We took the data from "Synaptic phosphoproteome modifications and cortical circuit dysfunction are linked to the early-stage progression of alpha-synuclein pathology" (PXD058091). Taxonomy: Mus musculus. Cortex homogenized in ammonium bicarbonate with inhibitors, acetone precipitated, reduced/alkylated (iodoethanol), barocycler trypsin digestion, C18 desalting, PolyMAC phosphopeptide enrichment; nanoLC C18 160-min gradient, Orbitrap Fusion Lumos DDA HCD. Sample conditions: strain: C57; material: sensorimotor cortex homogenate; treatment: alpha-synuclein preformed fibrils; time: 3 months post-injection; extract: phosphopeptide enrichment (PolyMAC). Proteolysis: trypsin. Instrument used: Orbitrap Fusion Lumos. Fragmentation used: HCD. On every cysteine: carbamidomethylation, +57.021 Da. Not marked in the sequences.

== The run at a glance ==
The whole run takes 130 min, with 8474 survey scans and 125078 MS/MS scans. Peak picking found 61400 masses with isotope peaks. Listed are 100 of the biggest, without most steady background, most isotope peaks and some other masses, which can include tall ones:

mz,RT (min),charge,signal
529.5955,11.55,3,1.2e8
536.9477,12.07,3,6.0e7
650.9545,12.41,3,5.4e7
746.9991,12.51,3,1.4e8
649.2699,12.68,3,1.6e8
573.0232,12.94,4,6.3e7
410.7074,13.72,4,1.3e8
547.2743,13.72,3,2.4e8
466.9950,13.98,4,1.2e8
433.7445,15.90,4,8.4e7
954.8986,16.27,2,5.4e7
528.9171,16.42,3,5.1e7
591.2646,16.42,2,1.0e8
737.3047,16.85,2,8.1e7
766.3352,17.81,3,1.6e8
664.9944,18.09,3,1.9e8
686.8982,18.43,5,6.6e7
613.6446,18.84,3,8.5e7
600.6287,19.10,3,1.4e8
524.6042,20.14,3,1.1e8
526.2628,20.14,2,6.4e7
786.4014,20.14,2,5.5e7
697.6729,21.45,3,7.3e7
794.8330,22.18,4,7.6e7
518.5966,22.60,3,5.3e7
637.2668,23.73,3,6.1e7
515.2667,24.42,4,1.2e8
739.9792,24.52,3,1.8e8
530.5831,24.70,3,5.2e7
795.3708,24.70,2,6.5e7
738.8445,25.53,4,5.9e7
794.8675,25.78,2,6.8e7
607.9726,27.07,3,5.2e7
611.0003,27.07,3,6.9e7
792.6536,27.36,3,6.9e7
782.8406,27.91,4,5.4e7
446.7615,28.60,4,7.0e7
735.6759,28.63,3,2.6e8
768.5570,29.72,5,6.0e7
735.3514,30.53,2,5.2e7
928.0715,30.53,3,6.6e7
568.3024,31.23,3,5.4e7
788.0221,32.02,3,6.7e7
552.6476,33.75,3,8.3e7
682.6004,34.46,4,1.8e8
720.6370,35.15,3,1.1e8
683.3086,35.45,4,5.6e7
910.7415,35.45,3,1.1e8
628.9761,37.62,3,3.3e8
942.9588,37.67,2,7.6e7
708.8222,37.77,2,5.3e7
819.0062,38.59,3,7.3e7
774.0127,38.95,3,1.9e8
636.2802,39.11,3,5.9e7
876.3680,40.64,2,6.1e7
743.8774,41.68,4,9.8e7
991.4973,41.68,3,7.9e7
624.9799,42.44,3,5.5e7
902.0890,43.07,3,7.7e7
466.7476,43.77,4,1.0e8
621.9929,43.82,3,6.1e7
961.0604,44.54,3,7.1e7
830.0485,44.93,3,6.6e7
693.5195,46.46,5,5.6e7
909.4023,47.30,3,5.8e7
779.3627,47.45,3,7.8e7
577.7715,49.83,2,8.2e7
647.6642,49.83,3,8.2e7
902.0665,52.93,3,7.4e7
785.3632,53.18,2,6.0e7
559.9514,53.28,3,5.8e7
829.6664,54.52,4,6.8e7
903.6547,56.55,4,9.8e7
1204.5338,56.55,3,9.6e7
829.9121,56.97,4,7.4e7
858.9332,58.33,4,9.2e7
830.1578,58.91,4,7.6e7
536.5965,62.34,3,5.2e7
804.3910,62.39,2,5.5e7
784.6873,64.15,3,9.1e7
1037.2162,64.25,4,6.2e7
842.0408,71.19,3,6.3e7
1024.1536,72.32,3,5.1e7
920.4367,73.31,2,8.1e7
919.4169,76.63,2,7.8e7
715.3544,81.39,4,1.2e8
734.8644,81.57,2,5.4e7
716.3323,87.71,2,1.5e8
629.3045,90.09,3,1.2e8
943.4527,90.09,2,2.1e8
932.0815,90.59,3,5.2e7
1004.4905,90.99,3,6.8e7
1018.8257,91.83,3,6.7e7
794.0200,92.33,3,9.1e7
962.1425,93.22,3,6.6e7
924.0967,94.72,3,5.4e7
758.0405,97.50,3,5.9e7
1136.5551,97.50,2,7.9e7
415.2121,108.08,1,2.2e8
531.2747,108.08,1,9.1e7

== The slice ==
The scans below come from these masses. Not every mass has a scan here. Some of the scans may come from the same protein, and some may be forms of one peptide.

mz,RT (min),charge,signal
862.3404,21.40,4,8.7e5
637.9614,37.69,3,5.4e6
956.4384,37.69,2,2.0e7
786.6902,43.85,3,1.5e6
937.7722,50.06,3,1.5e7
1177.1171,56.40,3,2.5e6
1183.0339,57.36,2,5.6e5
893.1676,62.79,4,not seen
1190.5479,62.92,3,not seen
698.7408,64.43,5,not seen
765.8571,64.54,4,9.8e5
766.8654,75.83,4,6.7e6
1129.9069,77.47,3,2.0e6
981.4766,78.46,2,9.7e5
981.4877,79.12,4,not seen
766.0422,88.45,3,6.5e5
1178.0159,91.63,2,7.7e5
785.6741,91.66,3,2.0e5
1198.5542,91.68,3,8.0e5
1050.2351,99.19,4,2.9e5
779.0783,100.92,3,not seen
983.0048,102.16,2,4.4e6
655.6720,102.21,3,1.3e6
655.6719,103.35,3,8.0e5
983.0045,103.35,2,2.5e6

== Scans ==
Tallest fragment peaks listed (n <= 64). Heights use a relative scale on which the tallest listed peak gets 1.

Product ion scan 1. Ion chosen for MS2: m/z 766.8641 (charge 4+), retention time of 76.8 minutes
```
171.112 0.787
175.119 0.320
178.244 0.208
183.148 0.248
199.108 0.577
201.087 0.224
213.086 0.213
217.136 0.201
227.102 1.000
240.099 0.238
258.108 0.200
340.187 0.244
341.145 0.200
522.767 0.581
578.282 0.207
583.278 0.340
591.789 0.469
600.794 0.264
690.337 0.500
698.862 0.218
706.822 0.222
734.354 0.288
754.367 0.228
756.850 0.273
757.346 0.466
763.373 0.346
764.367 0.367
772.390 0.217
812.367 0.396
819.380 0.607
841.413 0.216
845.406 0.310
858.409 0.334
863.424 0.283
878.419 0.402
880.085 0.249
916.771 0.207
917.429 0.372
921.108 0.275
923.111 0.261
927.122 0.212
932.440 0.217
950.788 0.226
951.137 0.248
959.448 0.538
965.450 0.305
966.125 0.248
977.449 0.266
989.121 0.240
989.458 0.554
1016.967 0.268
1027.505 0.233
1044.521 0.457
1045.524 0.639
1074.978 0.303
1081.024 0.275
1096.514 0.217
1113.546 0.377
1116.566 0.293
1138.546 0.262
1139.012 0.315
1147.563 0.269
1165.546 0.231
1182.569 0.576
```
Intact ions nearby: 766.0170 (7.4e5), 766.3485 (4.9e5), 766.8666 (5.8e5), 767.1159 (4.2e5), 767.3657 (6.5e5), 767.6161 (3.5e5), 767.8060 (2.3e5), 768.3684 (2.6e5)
Putative IDs:
#1 VAEQTFIKDDYLETLSS[+79.9663]PKECGLGQR (leaning)
#2 VAEQTFIKDDYLETLS[+79.9663]SPKECGLGQR (doubtful)
Localization is not certain.
Source protein: SH3-containing GRB2-like protein 3-interacting protein 1 (Sgip1, Q8VD37)
Fragment ions for the leading candidate:
171.112,b2
175.119,y1
522.767,y9^2+
600.794,y11-H3PO4^2+
690.337,y6
756.850,y13^2+
757.346,y13^2+ isotope
772.390,b7-NH3
812.367,y14-H2O^2+
819.380,y7
959.448,y16^2+
965.450,y24^3+
989.121,y25^3+
989.458,y25^3+ isotope
1016.967,y17^2+
1027.505,y9-NH3
1044.521,y9
1113.546,y10-H3PO4
1147.563,b10

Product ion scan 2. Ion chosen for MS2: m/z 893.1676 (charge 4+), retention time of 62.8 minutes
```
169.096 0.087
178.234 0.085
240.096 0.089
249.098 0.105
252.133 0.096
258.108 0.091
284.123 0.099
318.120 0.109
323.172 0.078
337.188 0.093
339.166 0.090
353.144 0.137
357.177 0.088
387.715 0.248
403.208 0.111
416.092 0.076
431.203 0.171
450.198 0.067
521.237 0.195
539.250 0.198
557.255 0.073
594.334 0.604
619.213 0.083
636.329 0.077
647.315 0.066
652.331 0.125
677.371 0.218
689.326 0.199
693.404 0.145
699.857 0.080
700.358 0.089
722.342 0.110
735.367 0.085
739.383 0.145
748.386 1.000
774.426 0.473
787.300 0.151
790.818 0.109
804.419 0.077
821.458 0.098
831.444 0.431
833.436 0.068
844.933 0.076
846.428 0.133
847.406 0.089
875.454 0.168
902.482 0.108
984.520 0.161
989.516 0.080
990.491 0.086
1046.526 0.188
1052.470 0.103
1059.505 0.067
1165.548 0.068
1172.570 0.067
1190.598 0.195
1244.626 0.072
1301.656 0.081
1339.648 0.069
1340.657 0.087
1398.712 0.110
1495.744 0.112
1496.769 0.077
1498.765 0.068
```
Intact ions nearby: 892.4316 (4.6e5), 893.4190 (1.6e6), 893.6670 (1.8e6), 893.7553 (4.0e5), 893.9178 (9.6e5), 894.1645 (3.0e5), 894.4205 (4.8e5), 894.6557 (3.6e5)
Putative IDs:
#1 EQVVT[+79.9663]PPAASDIPADS[+79.9663]PAPAPPGPTGSAGPPGPPGPR (leaning)
#2 EQVVTPPAAS[+79.9663]DIPADS[+79.9663]PAPAPPGPTGSAGPPGPPGPR (doubtful)
Localization is not certain.
Source protein: SH3-containing GRB2-like protein 3-interacting protein 1 (Sgip1, Q8VD37)
Fragment ions for the leading candidate:
169.096,int(PA)
240.096,b2-H2O
252.133,int(PPG)
258.108,b2
284.123,int(PAD)
323.172,int(APPG)
337.188,int(PPAA)
339.166,b3-H2O
357.177,b3
387.715,y8^2+
619.213,int(PADS[+79.9663]PA)
636.329,b6-H3PO4
677.371,y7
699.857,y16^2+
700.358,y16^2+ isotope
739.383,y17-H2O^2+
748.386,y17^2+
774.426,y8
804.419,b8-H3PO4
831.444,y9
875.454,b9-H3PO4
902.482,y10
989.516,y11
1046.526,y12
1190.598,b12-H3PO4
1244.626,y14
1301.656,y15
1398.712,y16
1495.744,y17

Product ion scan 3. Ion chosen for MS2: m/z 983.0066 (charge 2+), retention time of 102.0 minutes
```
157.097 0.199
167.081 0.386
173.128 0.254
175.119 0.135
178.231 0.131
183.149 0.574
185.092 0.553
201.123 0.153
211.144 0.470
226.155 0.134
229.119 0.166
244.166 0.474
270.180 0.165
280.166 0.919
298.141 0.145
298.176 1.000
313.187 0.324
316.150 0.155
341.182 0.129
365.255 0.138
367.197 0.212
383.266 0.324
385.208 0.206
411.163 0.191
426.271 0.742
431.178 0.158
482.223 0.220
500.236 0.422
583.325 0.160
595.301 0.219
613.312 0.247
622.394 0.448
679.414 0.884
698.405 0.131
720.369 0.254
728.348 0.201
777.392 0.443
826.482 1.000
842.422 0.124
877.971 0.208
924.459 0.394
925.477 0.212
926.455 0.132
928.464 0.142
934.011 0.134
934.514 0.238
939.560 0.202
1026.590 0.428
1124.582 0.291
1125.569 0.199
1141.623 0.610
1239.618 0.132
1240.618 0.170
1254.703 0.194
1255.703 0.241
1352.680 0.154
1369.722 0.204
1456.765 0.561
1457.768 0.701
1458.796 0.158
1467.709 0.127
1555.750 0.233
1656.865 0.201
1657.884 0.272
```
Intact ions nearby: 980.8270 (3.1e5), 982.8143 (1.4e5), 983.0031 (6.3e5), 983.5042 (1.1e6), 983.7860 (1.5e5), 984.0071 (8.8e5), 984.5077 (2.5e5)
Putative IDs:
#1 LPSISDLDSIFGPVLS[+79.9663]PK (confident)
Source protein: SH3-containing GRB2-like protein 3-interacting protein 1 (Sgip1, Q8VD37)
Fragment ions:
157.097,int(PS-CO)
167.081,int(PS-H2O)
173.128,int(SI-CO)
183.149,a2
185.092,int(PS)
201.123,int(SI)
211.144,b2
226.155,y2-H2O
229.119,int(DL)
244.166,y2
270.180,a3
280.166,b3-H2O
298.141,int(ISD-H2O)
298.176,b3
313.187,y3-H3PO4
316.150,int(ISD)
385.208,int(PSIS)
411.163,y3
426.271,y4-H3PO4
431.178,int(SDLD)
500.236,int(PSISD)
595.301,b6-H2O
613.312,b6
622.394,y6-H3PO4
679.414,y7-H3PO4
720.369,y6
777.392,y7
826.482,y8-H3PO4
924.459,y8
926.455,y17^2+
928.464,b9
934.011,p-H3PO4^2+
934.514,p-H3PO4^2+ isotope
939.560,y9-H3PO4
1026.590,y10-H3PO4
1124.582,y10
1141.623,y11-H3PO4
1239.618,y11
1240.618,y11 isotope
1254.703,y12-H3PO4
1255.703,y12-H3PO4 isotope
1352.680,y12
1369.722,y13-H3PO4
1456.765,y14-H3PO4
1457.768,y14-H3PO4 isotope
1467.709,y13
1656.865,y16-H3PO4

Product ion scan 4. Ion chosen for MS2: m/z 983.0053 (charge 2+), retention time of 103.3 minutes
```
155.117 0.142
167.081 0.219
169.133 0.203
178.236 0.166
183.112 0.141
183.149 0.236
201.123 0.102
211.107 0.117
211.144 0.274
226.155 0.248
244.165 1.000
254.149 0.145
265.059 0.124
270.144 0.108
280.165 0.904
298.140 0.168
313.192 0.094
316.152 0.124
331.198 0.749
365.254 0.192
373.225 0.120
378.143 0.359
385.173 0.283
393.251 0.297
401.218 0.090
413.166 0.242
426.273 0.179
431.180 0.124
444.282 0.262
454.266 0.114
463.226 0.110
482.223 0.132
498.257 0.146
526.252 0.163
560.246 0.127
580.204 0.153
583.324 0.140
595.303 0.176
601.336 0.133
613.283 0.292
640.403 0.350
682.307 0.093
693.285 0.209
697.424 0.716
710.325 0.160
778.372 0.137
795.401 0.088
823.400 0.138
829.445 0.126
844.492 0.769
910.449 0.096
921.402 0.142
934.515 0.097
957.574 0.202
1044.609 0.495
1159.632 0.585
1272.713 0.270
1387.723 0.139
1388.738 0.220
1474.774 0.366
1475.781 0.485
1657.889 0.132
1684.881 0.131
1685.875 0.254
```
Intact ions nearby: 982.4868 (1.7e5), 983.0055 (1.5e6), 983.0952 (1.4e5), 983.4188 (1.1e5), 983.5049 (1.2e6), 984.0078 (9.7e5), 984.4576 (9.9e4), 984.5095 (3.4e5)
Putative IDs:
#1 LPS[+79.9663]ISDLDSIFGPVLSPK (confident)
Source protein: SH3-containing GRB2-like protein 3-interacting protein 1 (Sgip1, Q8VD37)
Fragment ions:
183.112,int(IS-H2O)
183.149,a2
201.123,int(IS)
211.144,b2
226.155,y2-H2O
244.165,y2
254.149,int(GPV)
265.059,int(PS[+79.9663])
280.165,b3-H3PO4
298.140,int(ISD-H2O)
316.152,int(ISD)
331.198,y3
378.143,b3
393.251,b4-H3PO4
401.218,int(FGPV)
426.273,y4-H2O
431.180,int(SDLD)
444.282,y4
560.246,b5-H2O
580.204,int(PS[+79.9663]ISD)
595.303,b6-H3PO4
640.403,y6
693.285,b6
697.424,y7
844.492,y8
910.449,b9-H3PO4
921.402,b8
957.574,y9
1044.609,y10
1159.632,y11
1272.713,y12
1474.774,y14
1475.781,y14 isotope

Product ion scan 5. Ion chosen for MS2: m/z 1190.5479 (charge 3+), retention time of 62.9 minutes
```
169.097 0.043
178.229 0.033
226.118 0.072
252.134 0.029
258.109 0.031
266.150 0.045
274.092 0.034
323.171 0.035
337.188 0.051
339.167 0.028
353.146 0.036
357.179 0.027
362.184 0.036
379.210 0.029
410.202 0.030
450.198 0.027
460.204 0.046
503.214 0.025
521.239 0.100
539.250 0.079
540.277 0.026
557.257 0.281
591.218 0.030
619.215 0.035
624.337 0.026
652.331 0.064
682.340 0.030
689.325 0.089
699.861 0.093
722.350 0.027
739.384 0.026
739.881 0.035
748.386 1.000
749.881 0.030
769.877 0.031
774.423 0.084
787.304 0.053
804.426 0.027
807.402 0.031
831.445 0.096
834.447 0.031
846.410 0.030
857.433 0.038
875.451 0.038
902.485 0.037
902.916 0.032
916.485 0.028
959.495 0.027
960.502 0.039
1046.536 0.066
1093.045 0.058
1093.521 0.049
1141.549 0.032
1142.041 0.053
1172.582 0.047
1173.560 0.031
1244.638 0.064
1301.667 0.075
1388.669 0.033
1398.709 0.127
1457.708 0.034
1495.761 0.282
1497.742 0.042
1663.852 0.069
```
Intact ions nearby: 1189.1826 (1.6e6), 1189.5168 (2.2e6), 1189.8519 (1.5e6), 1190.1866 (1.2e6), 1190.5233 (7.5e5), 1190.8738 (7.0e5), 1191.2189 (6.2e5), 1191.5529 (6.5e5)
Putative IDs:
#1 EQVVT[+79.9663]PPAASDIPADS[+79.9663]PAPAPPGPTGSAGPPGPPGPR (leaning)
#2 EQVVT[+79.9663]PPAAS[+79.9663]DIPADSPAPAPPGPTGSAGPPGPPGPR (doubtful)
#3 EQVVTPPAAS[+79.9663]DIPADS[+79.9663]PAPAPPGPTGSAGPPGPPGPR (doubtful)
Localization is not certain.
Source protein: SH3-containing GRB2-like protein 3-interacting protein 1 (Sgip1, Q8VD37)
Fragment ions for the leading candidate:
169.097,int(PA)
226.118,int(AGP)
252.134,int(PPG)
258.109,b2
266.150,int(PPA)
323.171,int(APPG)
337.188,int(PPAA)
339.167,b3-H2O
357.179,b3
410.202,int(PGPTG)
539.250,int(PPAASD)
619.215,int(PADS[+79.9663]PA)
699.861,y16^2+
739.384,y17-H2O^2+
739.881,y17-NH3^2+
748.386,y17^2+
774.423,y8
804.426,b8-H3PO4
831.445,y9
875.451,b9-H3PO4
902.485,y10
916.485,y21^2+
1046.536,y12
1244.638,y14
1301.667,y15
1398.709,y16
1495.761,y17
1663.852,y19

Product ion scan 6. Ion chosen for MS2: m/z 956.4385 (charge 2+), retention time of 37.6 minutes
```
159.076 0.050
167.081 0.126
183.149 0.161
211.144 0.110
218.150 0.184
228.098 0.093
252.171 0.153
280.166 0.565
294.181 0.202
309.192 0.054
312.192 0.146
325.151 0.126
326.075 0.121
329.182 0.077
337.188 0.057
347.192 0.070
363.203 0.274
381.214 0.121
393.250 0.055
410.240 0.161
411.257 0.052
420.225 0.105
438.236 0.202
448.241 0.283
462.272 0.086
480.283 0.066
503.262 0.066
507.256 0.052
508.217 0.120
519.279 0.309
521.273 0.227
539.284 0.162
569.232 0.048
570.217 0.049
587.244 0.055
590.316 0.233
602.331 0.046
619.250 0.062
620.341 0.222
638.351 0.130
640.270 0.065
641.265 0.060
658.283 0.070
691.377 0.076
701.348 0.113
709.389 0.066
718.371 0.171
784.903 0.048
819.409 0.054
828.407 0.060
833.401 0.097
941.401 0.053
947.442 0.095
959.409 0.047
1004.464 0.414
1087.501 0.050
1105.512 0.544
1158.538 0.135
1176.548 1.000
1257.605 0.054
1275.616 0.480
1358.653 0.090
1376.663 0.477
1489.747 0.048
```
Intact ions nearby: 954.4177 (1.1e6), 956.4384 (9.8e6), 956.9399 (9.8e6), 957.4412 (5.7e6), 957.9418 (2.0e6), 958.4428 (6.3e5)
Putative IDs:
#1 TGS[+79.9663]PLTVATGNDQAATEAK (confident)
Source protein: SH3-containing GRB2-like protein 3-interacting protein 1 (Sgip1, Q8VD37)
Fragment ions:
159.076,b2
183.149,int(PL-CO)
211.144,int(PL)
218.150,y2
228.098,b3-H3PO4
294.181,int(PLT-H2O)
312.192,int(PLT)
325.151,b4-H3PO4
326.075,b3
329.182,y3-H2O
347.192,y3
411.257,int(PLTV)
438.236,b5-H3PO4
448.241,y4
519.279,y5
539.284,b6-H3PO4
590.316,y6
619.250,b6-H2O
638.351,b7-H3PO4
701.348,y7-NH3
709.389,b8-H3PO4
718.371,y7
784.903,y16-H2O^2+
828.407,y17-H3PO4^2+
833.401,y8
947.442,y9
1004.464,y10
1087.501,y11-H2O
1105.512,y11
1158.538,y12-H2O
1176.548,y12
1257.605,y13-H2O
1275.616,y13
1358.653,y14-H2O
1376.663,y14
1489.747,y15

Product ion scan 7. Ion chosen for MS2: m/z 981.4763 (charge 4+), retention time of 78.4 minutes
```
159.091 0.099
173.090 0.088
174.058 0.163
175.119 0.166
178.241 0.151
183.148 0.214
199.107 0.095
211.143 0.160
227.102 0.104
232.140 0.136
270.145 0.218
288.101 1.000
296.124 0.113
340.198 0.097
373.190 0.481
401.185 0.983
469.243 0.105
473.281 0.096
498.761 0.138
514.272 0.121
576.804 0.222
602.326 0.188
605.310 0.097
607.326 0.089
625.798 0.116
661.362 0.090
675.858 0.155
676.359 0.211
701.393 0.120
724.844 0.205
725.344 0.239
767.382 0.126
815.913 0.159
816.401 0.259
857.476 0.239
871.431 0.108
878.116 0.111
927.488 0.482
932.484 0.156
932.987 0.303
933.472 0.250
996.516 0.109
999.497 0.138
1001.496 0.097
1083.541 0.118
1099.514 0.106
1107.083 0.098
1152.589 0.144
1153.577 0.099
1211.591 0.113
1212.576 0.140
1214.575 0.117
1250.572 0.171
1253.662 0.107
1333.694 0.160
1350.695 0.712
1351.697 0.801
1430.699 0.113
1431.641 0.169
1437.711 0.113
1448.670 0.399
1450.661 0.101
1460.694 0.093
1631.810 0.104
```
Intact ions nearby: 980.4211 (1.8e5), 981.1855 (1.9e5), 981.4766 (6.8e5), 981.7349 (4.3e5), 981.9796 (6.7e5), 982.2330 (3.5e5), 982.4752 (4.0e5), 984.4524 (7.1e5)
Putative IDs:
#1 TAPLPPAGQATTFQMTLN[+0.9840]GKPAPPPQSQS[+79.9663]PEVEQLGR (leaning)
#2 TAPLPPAGQATTFQMTLNGKPAPPPQSQ[+0.9840]S[+79.9663]PEVEQLGR (doubtful)
#3 TAPLPPAGQATTFQMTLNGKPAPPPQSQS[+79.9663]PEVEQLGR via the M+1 peak (doubtful)
Deamidation and a 13C precursor both add about 1 Da.
Source protein: Nuclear pore complex protein Nup98-Nup96 (Nup98, Q6PFD9), if the peptide is right
Fragment ions for the leading candidate:
173.090,b2
175.119,y1
232.140,y2
270.145,b3
473.281,y4
498.761,y9-H3PO4^2+
602.326,y5
701.393,y6
767.382,y14-H3PO4^2+
815.913,y15-H3PO4^2+
927.488,y8
996.516,y9-H3PO4
1211.591,y11-H3PO4
1253.662,b13

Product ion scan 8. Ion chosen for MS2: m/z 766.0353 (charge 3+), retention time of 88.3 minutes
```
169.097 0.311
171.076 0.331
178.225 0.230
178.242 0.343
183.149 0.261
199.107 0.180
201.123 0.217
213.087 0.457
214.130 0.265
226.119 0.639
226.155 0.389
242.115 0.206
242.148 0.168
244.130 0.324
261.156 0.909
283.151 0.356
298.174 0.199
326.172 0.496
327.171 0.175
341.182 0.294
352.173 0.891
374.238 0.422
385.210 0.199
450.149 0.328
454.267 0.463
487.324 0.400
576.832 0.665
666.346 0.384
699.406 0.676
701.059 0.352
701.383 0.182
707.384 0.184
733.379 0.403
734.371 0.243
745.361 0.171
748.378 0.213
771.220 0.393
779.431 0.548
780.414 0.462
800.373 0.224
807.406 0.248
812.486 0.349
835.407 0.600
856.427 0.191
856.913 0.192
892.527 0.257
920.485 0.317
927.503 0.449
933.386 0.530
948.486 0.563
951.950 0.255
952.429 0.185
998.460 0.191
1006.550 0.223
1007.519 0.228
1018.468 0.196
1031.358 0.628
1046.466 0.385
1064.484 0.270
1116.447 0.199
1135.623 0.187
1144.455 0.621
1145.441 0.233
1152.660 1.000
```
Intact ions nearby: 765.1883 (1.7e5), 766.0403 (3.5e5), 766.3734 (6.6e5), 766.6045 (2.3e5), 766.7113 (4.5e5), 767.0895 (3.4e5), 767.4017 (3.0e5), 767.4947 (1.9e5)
Putative IDs:
#1 RGS[+79.9663]S[+79.9663]PGSLEIPKDLPDILNK (confident)
Source protein: Ral GTPase-activating protein subunit alpha-1 (Ralgapa1, Q6GYP7)
Fragment ions:
201.123,int(SL)
213.087,int(PD)
214.130,b2
226.155,int(PK)
242.115,int(PGS)
244.130,y2-NH3
261.156,y2
283.151,b3-H3PO4
326.172,int(DLP)
341.182,int(PKD)
374.238,y3
450.149,b4-H3PO4
454.267,int(IPKD)
487.324,y4
576.832,y10^2+
666.346,int(PKDLPD)
699.406,y6
733.379,p-H3PO4^3+
771.220,b7-H2O
812.486,y7
927.503,y8
933.386,b9-H3PO4
1018.468,b18^2+
1031.358,b9
1046.466,b10-H3PO4
1116.447,a10
1135.623,y10-NH3
1144.455,b10
1152.660,y10

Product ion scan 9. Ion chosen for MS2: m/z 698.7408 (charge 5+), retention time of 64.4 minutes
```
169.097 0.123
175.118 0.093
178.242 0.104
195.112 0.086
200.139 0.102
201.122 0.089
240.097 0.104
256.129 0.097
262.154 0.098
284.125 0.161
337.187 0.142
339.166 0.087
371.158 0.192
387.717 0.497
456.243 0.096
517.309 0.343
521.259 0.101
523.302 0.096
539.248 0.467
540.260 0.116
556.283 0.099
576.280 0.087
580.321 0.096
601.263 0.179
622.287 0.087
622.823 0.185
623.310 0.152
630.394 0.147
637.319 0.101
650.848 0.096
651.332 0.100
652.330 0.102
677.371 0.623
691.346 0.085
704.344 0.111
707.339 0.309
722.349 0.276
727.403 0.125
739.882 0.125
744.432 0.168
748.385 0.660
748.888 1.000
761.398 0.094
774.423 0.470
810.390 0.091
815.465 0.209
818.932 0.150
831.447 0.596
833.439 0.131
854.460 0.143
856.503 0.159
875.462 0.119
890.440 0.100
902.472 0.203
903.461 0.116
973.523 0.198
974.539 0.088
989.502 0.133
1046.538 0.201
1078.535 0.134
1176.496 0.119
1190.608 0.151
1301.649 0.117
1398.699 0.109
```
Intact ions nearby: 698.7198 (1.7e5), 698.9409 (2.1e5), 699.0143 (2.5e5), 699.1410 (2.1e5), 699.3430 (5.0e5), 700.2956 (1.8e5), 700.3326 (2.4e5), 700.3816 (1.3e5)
Putative IDs:
#1 EQVVTPPAASDIPADS[+79.9663]PAPAPPGPTGSAGPPGPPGPR (tentative)
#2 EQVVT[+79.9663]PPAASDIPADSPAPAPPGPTGSAGPPGPPGPR (doubtful)
#3 EQVVTPPAAS[+79.9663]DIPADSPAPAPPGPTGSAGPPGPPGPR (doubtful)
Localization is not certain.
Source protein: SH3-containing GRB2-like protein 3-interacting protein 1 (Sgip1, Q8VD37)
Fragment ions for the leading candidate:
169.097,int(PA)
175.118,y1
195.112,int(PP)
201.122,int(VT)
240.097,b2-H2O
256.129,int(GPT)
262.154,y5^2+
284.125,int(PAD)
337.187,int(PPAA)
339.166,b3-H2O
387.717,y8^2+
456.243,b4
523.302,y5
539.248,int(PPAASD)
540.260,b5-NH3
580.321,y6
622.823,y14^2+
637.319,b6-NH3
651.332,y15^2+
677.371,y7
691.346,y16-NH3^2+
739.882,y17-NH3^2+
748.385,y17^2+
748.888,y17^2+ isotope
774.423,y8
831.447,y9
875.462,b9-H2O
902.472,y10
989.502,y11
1046.538,y12
1190.608,b12-H2O
1301.649,y15
1398.699,y16

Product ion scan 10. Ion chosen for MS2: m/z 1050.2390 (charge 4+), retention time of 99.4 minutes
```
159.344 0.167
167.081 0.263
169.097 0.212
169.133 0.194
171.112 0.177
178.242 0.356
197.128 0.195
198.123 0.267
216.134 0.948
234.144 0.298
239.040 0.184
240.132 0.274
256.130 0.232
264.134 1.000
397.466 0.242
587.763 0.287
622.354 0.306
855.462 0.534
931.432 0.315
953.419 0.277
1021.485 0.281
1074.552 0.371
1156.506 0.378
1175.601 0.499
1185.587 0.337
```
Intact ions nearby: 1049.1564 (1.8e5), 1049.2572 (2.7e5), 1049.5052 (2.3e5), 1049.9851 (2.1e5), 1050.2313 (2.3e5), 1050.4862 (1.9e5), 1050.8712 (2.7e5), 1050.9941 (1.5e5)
Putative IDs:
#1 SKS[+79.9663]PPPPEEEAKDEEEDQTLVNLDTYTSDLHFQISK via the M+1 peak (doubtful)
#2 S[+79.9663]KSPPPPEEEAKDEEEDQTLVNLDTYTSDLHFQISK via the M+1 peak (doubtful)
#3 SKSPPPPEEEAKDEEEDQT[+79.9663]LVNLDTYTSDLHFQISK via the M+1 peak (doubtful)
Localization is not certain.
Source protein: Heterogeneous nuclear ribonucleoprotein U-like protein 2 (Hnrnpul2, Q00PI9), if the peptide is right
Fragment ions for the leading candidate:
198.123,b2-H2O
216.134,b2
234.144,y2
240.132,b5-H3PO4^2+
622.354,y5
855.462,y7-NH3
1074.552,y9
1175.601,y10

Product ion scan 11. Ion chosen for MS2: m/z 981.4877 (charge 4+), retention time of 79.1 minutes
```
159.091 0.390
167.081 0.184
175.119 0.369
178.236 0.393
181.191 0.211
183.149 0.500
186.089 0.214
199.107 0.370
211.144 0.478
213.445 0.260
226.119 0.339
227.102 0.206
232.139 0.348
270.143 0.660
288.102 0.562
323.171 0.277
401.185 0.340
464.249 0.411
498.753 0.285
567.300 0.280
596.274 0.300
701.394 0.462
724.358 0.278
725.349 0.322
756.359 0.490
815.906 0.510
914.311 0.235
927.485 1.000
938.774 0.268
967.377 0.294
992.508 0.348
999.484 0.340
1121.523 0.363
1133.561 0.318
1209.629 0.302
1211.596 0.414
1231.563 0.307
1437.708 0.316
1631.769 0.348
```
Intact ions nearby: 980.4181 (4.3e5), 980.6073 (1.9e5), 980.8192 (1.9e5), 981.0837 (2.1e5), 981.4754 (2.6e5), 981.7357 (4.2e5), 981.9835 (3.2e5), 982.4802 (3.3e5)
Putative IDs:
#1 TAPLPPAGQATTFQMTLNGKPAPPPQSQS[+79.9663]PEVEQLGR via the M+1 peak (leaning)
#2 TAPLPPAGQATTFQMTLNGKPAPPPQS[+79.9663]QSPEVEQLGR via the M+1 peak (doubtful)
Localization is not certain.
Source protein: Nuclear pore complex protein Nup98-Nup96 (Nup98, Q6PFD9)
Fragment ions for the leading candidate:
175.119,y1
226.119,int(PAG)
232.139,y2
270.143,b3
323.171,int(PPQ)
464.249,y8^2+
498.753,y9-H3PO4^2+
701.394,y6
815.906,y15-H3PO4^2+
927.485,y8
992.508,y19-H3PO4^2+
1211.596,y11-H3PO4

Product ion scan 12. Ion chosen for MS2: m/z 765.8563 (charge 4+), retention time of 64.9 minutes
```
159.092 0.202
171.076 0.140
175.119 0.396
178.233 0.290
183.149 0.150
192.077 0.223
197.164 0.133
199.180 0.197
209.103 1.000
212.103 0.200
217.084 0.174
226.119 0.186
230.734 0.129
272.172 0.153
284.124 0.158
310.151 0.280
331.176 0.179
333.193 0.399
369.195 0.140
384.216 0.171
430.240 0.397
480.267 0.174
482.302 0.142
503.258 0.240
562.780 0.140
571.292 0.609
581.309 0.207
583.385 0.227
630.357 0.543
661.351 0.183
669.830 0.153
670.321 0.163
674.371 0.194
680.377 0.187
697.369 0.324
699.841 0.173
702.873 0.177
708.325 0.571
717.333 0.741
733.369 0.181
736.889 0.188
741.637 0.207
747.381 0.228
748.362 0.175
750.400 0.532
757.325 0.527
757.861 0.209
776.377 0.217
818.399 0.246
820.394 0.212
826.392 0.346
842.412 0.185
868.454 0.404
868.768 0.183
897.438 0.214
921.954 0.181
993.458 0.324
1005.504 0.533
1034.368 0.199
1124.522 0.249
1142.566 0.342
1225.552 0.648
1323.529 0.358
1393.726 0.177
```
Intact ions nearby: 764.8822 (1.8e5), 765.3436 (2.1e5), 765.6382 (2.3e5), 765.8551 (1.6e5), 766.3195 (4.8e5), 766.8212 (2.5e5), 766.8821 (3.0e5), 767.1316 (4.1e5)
Putative IDs:
#1 VRHFS[+79.9663]QSEDTGNEVFGALHEEQPLPR via the M+1 peak (leaning)
#2 VRHFSQS[+79.9663]EDTGNEVFGALHEEQPLPR via the M+1 peak (doubtful)
#3 VRHFSQSEDT[+79.9663]GNEVFGALHEEQPLPR via the M+1 peak (doubtful)
Localization is not certain.
Source protein: Ral GTPase-activating protein subunit alpha-1 (Ralgapa1, Q6GYP7)
Fragment ions for the leading candidate:
175.119,y1
272.172,y2
369.195,b6-H3PO4^2+
482.302,y4
503.258,y8^2+
670.321,y18^3+
697.369,y12^2+
868.454,y7
1005.504,y8
1393.726,y12

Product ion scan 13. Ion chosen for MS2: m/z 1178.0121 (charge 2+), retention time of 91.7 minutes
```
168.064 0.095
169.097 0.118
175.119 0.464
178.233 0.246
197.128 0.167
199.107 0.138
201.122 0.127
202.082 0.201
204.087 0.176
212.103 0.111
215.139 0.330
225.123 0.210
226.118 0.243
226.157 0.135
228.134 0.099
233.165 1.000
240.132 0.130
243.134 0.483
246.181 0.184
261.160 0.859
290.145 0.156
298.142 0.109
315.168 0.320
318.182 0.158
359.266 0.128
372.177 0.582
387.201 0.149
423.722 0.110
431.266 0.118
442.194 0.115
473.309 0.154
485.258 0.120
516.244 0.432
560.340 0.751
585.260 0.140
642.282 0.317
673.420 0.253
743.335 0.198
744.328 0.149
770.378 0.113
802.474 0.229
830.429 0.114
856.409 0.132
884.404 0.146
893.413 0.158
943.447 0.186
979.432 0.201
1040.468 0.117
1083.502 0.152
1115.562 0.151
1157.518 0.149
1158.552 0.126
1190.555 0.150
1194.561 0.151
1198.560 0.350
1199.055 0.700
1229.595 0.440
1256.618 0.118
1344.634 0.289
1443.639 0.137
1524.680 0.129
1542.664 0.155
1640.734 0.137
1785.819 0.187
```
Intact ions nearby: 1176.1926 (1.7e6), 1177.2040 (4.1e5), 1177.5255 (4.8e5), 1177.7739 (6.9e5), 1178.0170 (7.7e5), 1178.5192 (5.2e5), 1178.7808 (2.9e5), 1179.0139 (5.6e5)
Putative IDs:
#1 FIIGS[+79.9663]VSEDNS[+79.9663]EDEISNLVK (tentative)
#2 FIIGSVS[+79.9663]EDNS[+79.9663]EDEISNLVK (tentative)
Localization is not certain.
Source protein: Acetyl-CoA carboxylase 1 (Acaca, Q5SWU9)
Fragment ions for the leading candidate:
233.165,a2
246.181,y2
261.160,b2
315.168,int(ISN)
359.266,y3
431.266,b4
473.309,y4
560.340,y5
673.420,y6
802.474,y7
1115.562,y10-H3PO4
1229.595,y11-H3PO4
1344.634,y12-H3PO4

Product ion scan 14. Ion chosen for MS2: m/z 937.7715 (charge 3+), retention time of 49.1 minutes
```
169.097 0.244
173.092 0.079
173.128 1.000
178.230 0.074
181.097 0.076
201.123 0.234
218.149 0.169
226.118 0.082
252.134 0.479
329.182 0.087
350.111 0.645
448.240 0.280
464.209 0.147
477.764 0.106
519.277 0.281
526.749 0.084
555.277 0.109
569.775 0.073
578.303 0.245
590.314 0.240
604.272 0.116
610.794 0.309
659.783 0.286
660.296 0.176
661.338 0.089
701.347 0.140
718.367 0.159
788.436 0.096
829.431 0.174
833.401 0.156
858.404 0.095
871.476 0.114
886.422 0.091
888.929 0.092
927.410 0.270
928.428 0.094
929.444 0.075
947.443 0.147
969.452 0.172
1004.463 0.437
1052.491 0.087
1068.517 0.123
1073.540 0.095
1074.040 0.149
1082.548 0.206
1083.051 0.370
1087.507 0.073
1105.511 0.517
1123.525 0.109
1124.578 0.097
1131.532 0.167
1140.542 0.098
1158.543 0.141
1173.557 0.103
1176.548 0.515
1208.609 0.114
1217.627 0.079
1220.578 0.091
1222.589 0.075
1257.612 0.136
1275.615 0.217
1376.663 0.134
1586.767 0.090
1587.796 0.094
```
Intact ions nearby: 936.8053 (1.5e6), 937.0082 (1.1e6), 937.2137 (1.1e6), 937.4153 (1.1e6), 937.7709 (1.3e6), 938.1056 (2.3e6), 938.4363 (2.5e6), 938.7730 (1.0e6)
Compared with scan 6, this peptide measures about 899.43 Da heavier. Shared peaks include scan 6's y7, y8, y9, y10, y11, y12, y13 and y14.
Putative IDs:
#1 TVPAT[+79.9663]PPRTGS[+79.9663]PLTVATGNDQAATEAK (fairly confident)
Source protein: SH3-containing GRB2-like protein 3-interacting protein 1 (Sgip1, Q8VD37)
Fragment ions:
169.097,int(PA)
173.092,int(AT)
173.128,a2
201.123,b2
218.149,y2
329.182,y3-H2O
350.111,int(PAT[+79.9663])
448.240,y4
519.277,y5
590.314,y6
701.347,y7-NH3
718.367,y7
833.401,y8
947.443,y9
1004.463,y10
1082.548,y22-H3PO4^2+
1083.051,y22-H3PO4^2+ isotope
1087.507,y11-H2O
1105.511,y11
1131.532,y22^2+
1158.543,y12-H2O
1176.548,y12
1257.612,y13-H2O
1275.615,y13
1376.663,y14

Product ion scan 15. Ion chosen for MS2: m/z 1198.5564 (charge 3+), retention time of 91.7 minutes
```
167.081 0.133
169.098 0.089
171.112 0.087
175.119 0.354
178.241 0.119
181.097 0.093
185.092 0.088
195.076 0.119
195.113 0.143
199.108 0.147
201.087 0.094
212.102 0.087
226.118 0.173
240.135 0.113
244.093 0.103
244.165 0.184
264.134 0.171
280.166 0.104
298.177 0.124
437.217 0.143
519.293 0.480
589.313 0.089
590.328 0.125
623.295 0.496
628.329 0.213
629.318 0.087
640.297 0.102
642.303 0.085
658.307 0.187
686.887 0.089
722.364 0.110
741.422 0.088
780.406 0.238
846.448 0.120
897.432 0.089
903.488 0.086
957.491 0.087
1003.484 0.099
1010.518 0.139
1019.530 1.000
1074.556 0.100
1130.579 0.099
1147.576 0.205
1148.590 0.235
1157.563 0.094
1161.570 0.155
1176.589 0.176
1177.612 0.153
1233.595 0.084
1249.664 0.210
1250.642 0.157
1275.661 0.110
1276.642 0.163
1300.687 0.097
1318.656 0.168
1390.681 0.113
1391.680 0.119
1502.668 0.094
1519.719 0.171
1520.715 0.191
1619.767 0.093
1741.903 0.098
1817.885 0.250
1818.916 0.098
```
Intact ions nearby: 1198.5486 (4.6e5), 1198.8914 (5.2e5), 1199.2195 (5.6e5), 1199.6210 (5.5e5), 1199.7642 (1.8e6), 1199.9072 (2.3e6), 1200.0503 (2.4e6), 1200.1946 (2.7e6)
Putative IDs:
#1 AESTS[+79.9663]SISSTNSLSAATTPTVENEQPSLVWFDR via the M+1 peak (doubtful)
#2 AES[+79.9663]TSSISSTNSLSAATTPTVENEQPSLVWFDR via the M+1 peak (doubtful)
#3 AESTSS[+79.9663]ISSTNSLSAATTPTVENEQPSLVWFDR via the M+1 peak (doubtful)
#4 AESTSSISSTNSLSAATT[+79.9663]PTVENEQPSLVWFDR via the M+1 peak (doubtful)
Localization is not certain.
Source protein: a variant or close relative of SH3-containing GRB2-like protein 3-interacting protein 1 (Sgip1, Q8VD37), if the peptide is right
Fragment ions for the leading candidate:
175.119,y1
201.087,b2
280.166,int(PTV-H2O)
298.177,int(PTV)
437.217,y3
623.295,y4
658.307,b7-H3PO4
722.364,y5
1019.530,y8
1130.579,y9-NH3
1147.576,y9
1276.642,y10
1390.681,y11
1391.680,y11 isotope
1519.719,y12
1520.715,y12 isotope

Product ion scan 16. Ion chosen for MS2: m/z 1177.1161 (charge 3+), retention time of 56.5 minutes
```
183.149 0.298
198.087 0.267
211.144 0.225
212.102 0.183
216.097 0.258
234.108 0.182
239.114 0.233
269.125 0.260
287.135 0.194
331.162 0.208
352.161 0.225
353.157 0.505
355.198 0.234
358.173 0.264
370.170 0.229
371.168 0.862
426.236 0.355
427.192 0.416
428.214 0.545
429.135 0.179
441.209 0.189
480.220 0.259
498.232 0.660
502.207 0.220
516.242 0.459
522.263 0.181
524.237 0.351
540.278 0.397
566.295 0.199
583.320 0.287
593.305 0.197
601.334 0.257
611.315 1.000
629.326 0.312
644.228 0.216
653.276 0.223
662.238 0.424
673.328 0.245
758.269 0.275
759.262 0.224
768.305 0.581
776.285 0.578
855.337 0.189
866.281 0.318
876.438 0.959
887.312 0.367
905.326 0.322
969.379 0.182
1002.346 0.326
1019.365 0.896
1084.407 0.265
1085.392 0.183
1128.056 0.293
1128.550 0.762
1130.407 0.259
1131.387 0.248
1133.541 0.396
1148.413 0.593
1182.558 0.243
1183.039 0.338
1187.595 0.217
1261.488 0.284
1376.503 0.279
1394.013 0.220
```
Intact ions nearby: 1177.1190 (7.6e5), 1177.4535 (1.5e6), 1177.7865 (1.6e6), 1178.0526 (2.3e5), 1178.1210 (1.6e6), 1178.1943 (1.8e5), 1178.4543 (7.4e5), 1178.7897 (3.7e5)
Putative IDs:
#1 GASAATGIPLES[+79.9663]DEDSNDNDNDLENENCMHTN (leaning)
#2 GASAATGIPLESDEDS[+79.9663]NDNDNDLENENCMHTN (doubtful)
Localization is not certain.
Source protein: Ubiquitin carboxyl-terminal hydrolase 15 (Usp15, Q8R5H1)
Fragment ions for the leading candidate:
183.149,int(IP-CO)
198.087,b3-H2O
211.144,int(IP)
216.097,b3
234.108,y2
239.114,int(HT)
269.125,b4-H2O
287.135,b4
331.162,int(SAAT)
353.157,y3-H2O
358.173,b5
371.168,y3
429.135,int(CMH)
441.209,b6-H2O
498.232,b7-H2O
502.207,y4
516.242,b7
601.334,a8
611.315,b8-H2O
629.326,b8
644.228,y5-H2O
662.238,y5
758.269,y6-H2O
759.262,y6-NH3
776.285,y6
887.312,y7-H2O
905.326,y7
1002.346,y8-NH3
1019.365,y8
1130.407,y9-H2O
1131.387,y9-NH3
1148.413,y9
1261.488,y10
1376.503,y11

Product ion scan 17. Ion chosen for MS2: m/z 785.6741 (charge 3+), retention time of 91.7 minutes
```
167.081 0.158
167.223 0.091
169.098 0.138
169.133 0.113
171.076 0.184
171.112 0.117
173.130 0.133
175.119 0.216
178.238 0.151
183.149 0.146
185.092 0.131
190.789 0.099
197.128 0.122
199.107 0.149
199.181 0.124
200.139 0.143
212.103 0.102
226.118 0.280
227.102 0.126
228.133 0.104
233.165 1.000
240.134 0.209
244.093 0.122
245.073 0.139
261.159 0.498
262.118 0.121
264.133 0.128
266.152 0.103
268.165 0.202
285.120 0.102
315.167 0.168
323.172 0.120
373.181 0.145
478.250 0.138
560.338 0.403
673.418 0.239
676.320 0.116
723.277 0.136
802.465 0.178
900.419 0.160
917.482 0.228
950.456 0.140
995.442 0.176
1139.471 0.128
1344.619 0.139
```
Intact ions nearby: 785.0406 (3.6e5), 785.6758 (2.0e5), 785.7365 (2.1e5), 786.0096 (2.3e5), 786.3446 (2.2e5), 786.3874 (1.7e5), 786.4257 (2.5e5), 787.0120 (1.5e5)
Putative IDs:
#1 FIIGS[+79.9663]VSEDNS[+79.9663]EDEISNLVK (tentative)
#2 FIIGSVS[+79.9663]EDNS[+79.9663]EDEISNLVK (doubtful)
#3 FIIGS[+79.9663]VS[+79.9663]EDNSEDEISNLVK (doubtful)
Localization is not certain.
Source protein: Acetyl-CoA carboxylase 1 (Acaca, Q5SWU9)
Fragment ions for the leading candidate:
233.165,a2
261.159,b2
315.167,int(ISN)
560.338,y5
673.418,y6
802.465,y7
917.482,y8
1344.619,y12-H3PO4

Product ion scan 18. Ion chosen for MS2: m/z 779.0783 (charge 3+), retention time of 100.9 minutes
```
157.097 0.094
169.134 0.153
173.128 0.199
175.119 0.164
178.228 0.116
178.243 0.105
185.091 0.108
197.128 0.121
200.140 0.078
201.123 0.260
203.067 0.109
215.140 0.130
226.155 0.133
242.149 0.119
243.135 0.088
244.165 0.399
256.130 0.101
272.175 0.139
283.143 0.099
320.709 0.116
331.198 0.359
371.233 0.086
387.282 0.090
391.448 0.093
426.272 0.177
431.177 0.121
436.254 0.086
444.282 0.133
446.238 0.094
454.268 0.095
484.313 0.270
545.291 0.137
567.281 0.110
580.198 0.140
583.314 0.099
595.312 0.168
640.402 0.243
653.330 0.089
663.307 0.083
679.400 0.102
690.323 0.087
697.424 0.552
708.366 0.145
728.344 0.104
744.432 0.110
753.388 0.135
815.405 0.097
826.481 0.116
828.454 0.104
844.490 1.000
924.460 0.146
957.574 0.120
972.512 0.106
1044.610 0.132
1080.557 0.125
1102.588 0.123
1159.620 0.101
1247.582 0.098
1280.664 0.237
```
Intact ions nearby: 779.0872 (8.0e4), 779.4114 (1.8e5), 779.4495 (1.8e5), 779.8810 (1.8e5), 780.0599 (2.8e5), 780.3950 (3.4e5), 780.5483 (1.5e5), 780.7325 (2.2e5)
Against scan 4, the neutral mass is about 370.22 Da heavier. Shared peaks include scan 4's y3, y4, y6, y7, y8, y9, y10 and y11.
Putative IDs:
#1 IEKLPSIS[+79.9663]DLDSIFGPVLSPK (tentative)
#2 IEKLPS[+79.9663]ISDLDSIFGPVLSPK (tentative)
Localization is not certain.
Source protein: SH3-containing GRB2-like protein 3-interacting protein 1 (Sgip1, Q8VD37)
Fragment ions for the leading candidate:
157.097,y3-H2O^2+
169.134,int(PV-CO)
173.128,int(SI-CO)
185.091,int(PS)
197.128,int(PV)
201.123,int(SI)
203.067,int(DS)
215.140,a2
226.155,y2-H2O
243.135,b2
244.165,y2
272.175,y5^2+
320.709,y6^2+
331.198,y3
371.233,b3
426.272,y4-H2O
431.177,int(DLDS)
444.282,y4
484.313,b4
580.198,int(PSIS[+79.9663]D)
640.402,y6
697.424,y7
826.481,y8-H2O
844.490,y8
957.574,y9
1044.610,y10
1159.620,y11
1280.664,b12-H3PO4

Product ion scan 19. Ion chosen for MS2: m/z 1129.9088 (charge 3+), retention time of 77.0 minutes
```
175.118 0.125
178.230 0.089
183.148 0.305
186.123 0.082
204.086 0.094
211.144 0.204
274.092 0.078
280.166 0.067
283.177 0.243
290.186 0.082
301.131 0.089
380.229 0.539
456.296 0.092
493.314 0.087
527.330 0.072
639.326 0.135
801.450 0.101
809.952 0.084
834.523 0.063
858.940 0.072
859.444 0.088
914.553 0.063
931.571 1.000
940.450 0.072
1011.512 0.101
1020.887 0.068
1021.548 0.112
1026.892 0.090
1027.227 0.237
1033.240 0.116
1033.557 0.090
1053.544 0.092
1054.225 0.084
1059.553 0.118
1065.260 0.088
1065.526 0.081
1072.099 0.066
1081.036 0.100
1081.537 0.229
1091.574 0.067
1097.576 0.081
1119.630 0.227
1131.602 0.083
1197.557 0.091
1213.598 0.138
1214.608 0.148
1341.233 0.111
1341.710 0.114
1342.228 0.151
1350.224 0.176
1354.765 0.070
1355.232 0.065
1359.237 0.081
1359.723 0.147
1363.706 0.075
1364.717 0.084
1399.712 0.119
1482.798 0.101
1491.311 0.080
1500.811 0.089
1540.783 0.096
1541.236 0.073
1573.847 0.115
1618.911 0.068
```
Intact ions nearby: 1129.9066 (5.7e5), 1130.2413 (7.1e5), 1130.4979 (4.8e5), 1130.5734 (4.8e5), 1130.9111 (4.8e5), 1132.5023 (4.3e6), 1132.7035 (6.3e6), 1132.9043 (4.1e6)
Putative IDs:
#1 LPPGKPGVGDVSRPFS[+79.9663]PPIHSSS[+79.9663]PPPIAPLAR (tentative)
#2 LPPGKPGVGDVSRPFS[+79.9663]PPIHS[+79.9663]SSPPPIAPLAR (doubtful)
#3 LPPGKPGVGDVSRPFS[+79.9663]PPIHSS[+79.9663]SPPPIAPLAR (doubtful)
Localization is not certain.
Source protein: SH3-containing GRB2-like protein 3-interacting protein 1 (Sgip1, Q8VD37), if the peptide is right
Fragment ions for the leading candidate:
175.118,y1
183.148,a2
211.144,b2
283.177,int(PGK)
290.186,b3-H2O
380.229,int(PPGK)
456.296,y4
493.314,b5
527.330,y5
809.952,y16-H3PO4^2+
834.523,y8
858.940,y16^2+
859.444,y16^2+ isotope
914.553,y9-NH3
931.571,y9
1081.537,y10-NH3
1540.783,y29^2+
1573.847,b16-H3PO4
1618.911,y16-H3PO4

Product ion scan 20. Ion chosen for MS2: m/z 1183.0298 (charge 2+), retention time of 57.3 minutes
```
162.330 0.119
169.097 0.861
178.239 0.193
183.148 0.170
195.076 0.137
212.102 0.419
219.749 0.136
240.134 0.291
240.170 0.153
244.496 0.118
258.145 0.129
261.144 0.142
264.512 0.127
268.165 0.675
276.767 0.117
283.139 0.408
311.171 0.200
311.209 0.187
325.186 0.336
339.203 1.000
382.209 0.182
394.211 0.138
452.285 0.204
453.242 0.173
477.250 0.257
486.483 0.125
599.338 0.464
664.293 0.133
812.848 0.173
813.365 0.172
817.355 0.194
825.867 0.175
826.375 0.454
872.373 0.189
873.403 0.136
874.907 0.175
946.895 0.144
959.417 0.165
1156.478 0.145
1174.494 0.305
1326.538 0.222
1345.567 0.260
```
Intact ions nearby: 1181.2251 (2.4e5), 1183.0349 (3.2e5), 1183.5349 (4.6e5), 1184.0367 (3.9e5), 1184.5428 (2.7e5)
Putative IDs:
#1 EKEAAGGNDSSGATS[+79.9663]PINPAVALE (leaning)
#2 EKEAAGGNDSSGAT[+79.9663]SPINPAVALE (doubtful)
Localization is not certain.
Source protein: Neural cell adhesion molecule L1 (L1cam, P11627)
Fragment ions for the leading candidate:
240.134,b2-H2O
258.145,b2
261.144,y2
599.338,y6
872.373,b9
1156.478,b13-H2O
1174.494,b13

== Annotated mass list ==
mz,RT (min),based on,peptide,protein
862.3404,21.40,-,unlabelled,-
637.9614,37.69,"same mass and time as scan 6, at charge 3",TGS[+79.9663]PLTVATGNDQAATEAK,Sgip1
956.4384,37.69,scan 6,TGS[+79.9663]PLTVATGNDQAATEAK,Sgip1
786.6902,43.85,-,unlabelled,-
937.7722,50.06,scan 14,TVPAT[+79.9663]PPRTGS[+79.9663]PLTVATGNDQAATEAK,Sgip1
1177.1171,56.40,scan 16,GASAATGIPLES[+79.9663]DEDSNDNDNDLENENCMHTN (site uncertain),Usp15
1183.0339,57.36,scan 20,EKEAAGGNDSSGATS[+79.9663]PINPAVALE (site uncertain),L1cam
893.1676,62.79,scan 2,EQVVT[+79.9663]PPAASDIPADS[+79.9663]PAPAPPGPTGSAGPPGPPGPR (site uncertain),Sgip1
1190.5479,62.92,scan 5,EQVVT[+79.9663]PPAASDIPADS[+79.9663]PAPAPPGPTGSAGPPGPPGPR (site uncertain),Sgip1
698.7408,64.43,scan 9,EQVVTPPAASDIPADS[+79.9663]PAPAPPGPTGSAGPPGPPGPR (site uncertain),Sgip1
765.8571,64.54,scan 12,VRHFS[+79.9663]QSEDTGNEVFGALHEEQPLPR via the M+1 peak (site uncertain),Ralgapa1
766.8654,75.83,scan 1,VAEQTFIKDDYLETLSS[+79.9663]PKECGLGQR (site uncertain),Sgip1
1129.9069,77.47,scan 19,LPPGKPGVGDVSRPFS[+79.9663]PPIHSSS[+79.9663]PPPIAPLAR (only a guess),"Sgip1, if the peptide is right"
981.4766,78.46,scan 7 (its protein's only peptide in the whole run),TAPLPPAGQATTFQMTLN[+0.9840]GKPAPPPQSQS[+79.9663]PEVEQLGR (uncertain),"Nup98, if the peptide is right (rests on one peptide)"
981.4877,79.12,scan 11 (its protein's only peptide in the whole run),TAPLPPAGQATTFQMTLNGKPAPPPQSQS[+79.9663]PEVEQLGR via the M+1 peak (site uncertain),Nup98 (rests on one peptide)
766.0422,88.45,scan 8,RGS[+79.9663]S[+79.9663]PGSLEIPKDLPDILNK,Ralgapa1
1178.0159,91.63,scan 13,FIIGS[+79.9663]VSEDNS[+79.9663]EDEISNLVK (site uncertain),Acaca
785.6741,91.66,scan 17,FIIGS[+79.9663]VSEDNS[+79.9663]EDEISNLVK (site uncertain),Acaca
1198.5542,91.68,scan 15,AESTS[+79.9663]SISSTNSLSAATTPTVENEQPSLVWFDR via the M+1 peak (only a guess),"a variant or close relative of Sgip1, if the peptide is right"
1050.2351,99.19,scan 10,SKS[+79.9663]PPPPEEEAKDEEEDQTLVNLDTYTSDLHFQISK via the M+1 peak (only a guess),"Hnrnpul2, if the peptide is right"
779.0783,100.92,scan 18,IEKLPSIS[+79.9663]DLDSIFGPVLSPK (site uncertain),Sgip1
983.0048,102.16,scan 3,LPSISDLDSIFGPVLS[+79.9663]PK,Sgip1
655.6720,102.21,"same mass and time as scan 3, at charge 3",LPSISDLDSIFGPVLS[+79.9663]PK,Sgip1
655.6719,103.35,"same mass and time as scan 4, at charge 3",LPS[+79.9663]ISDLDSIFGPVLSPK,Sgip1
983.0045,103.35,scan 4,LPS[+79.9663]ISDLDSIFGPVLSPK,Sgip1

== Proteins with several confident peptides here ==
- Scans 1, 2, 3, 4, 5, 6, 9, 14 and 18: 6 peptides of SH3-containing GRB2-like protein 3-interacting protein 1 (Sgip1, Q8VD37). These scans cover residues 255-302, 331-367 and 382-407 of its 806 residues. Scans 15 and 19 may belong here too.
- Scans 8 and 12: 2 peptides of Ral GTPase-activating protein subunit alpha-1 (Ralgapa1, Q6GYP7). These scans cover residues 768-793 and 857-876 of its 2035 residues.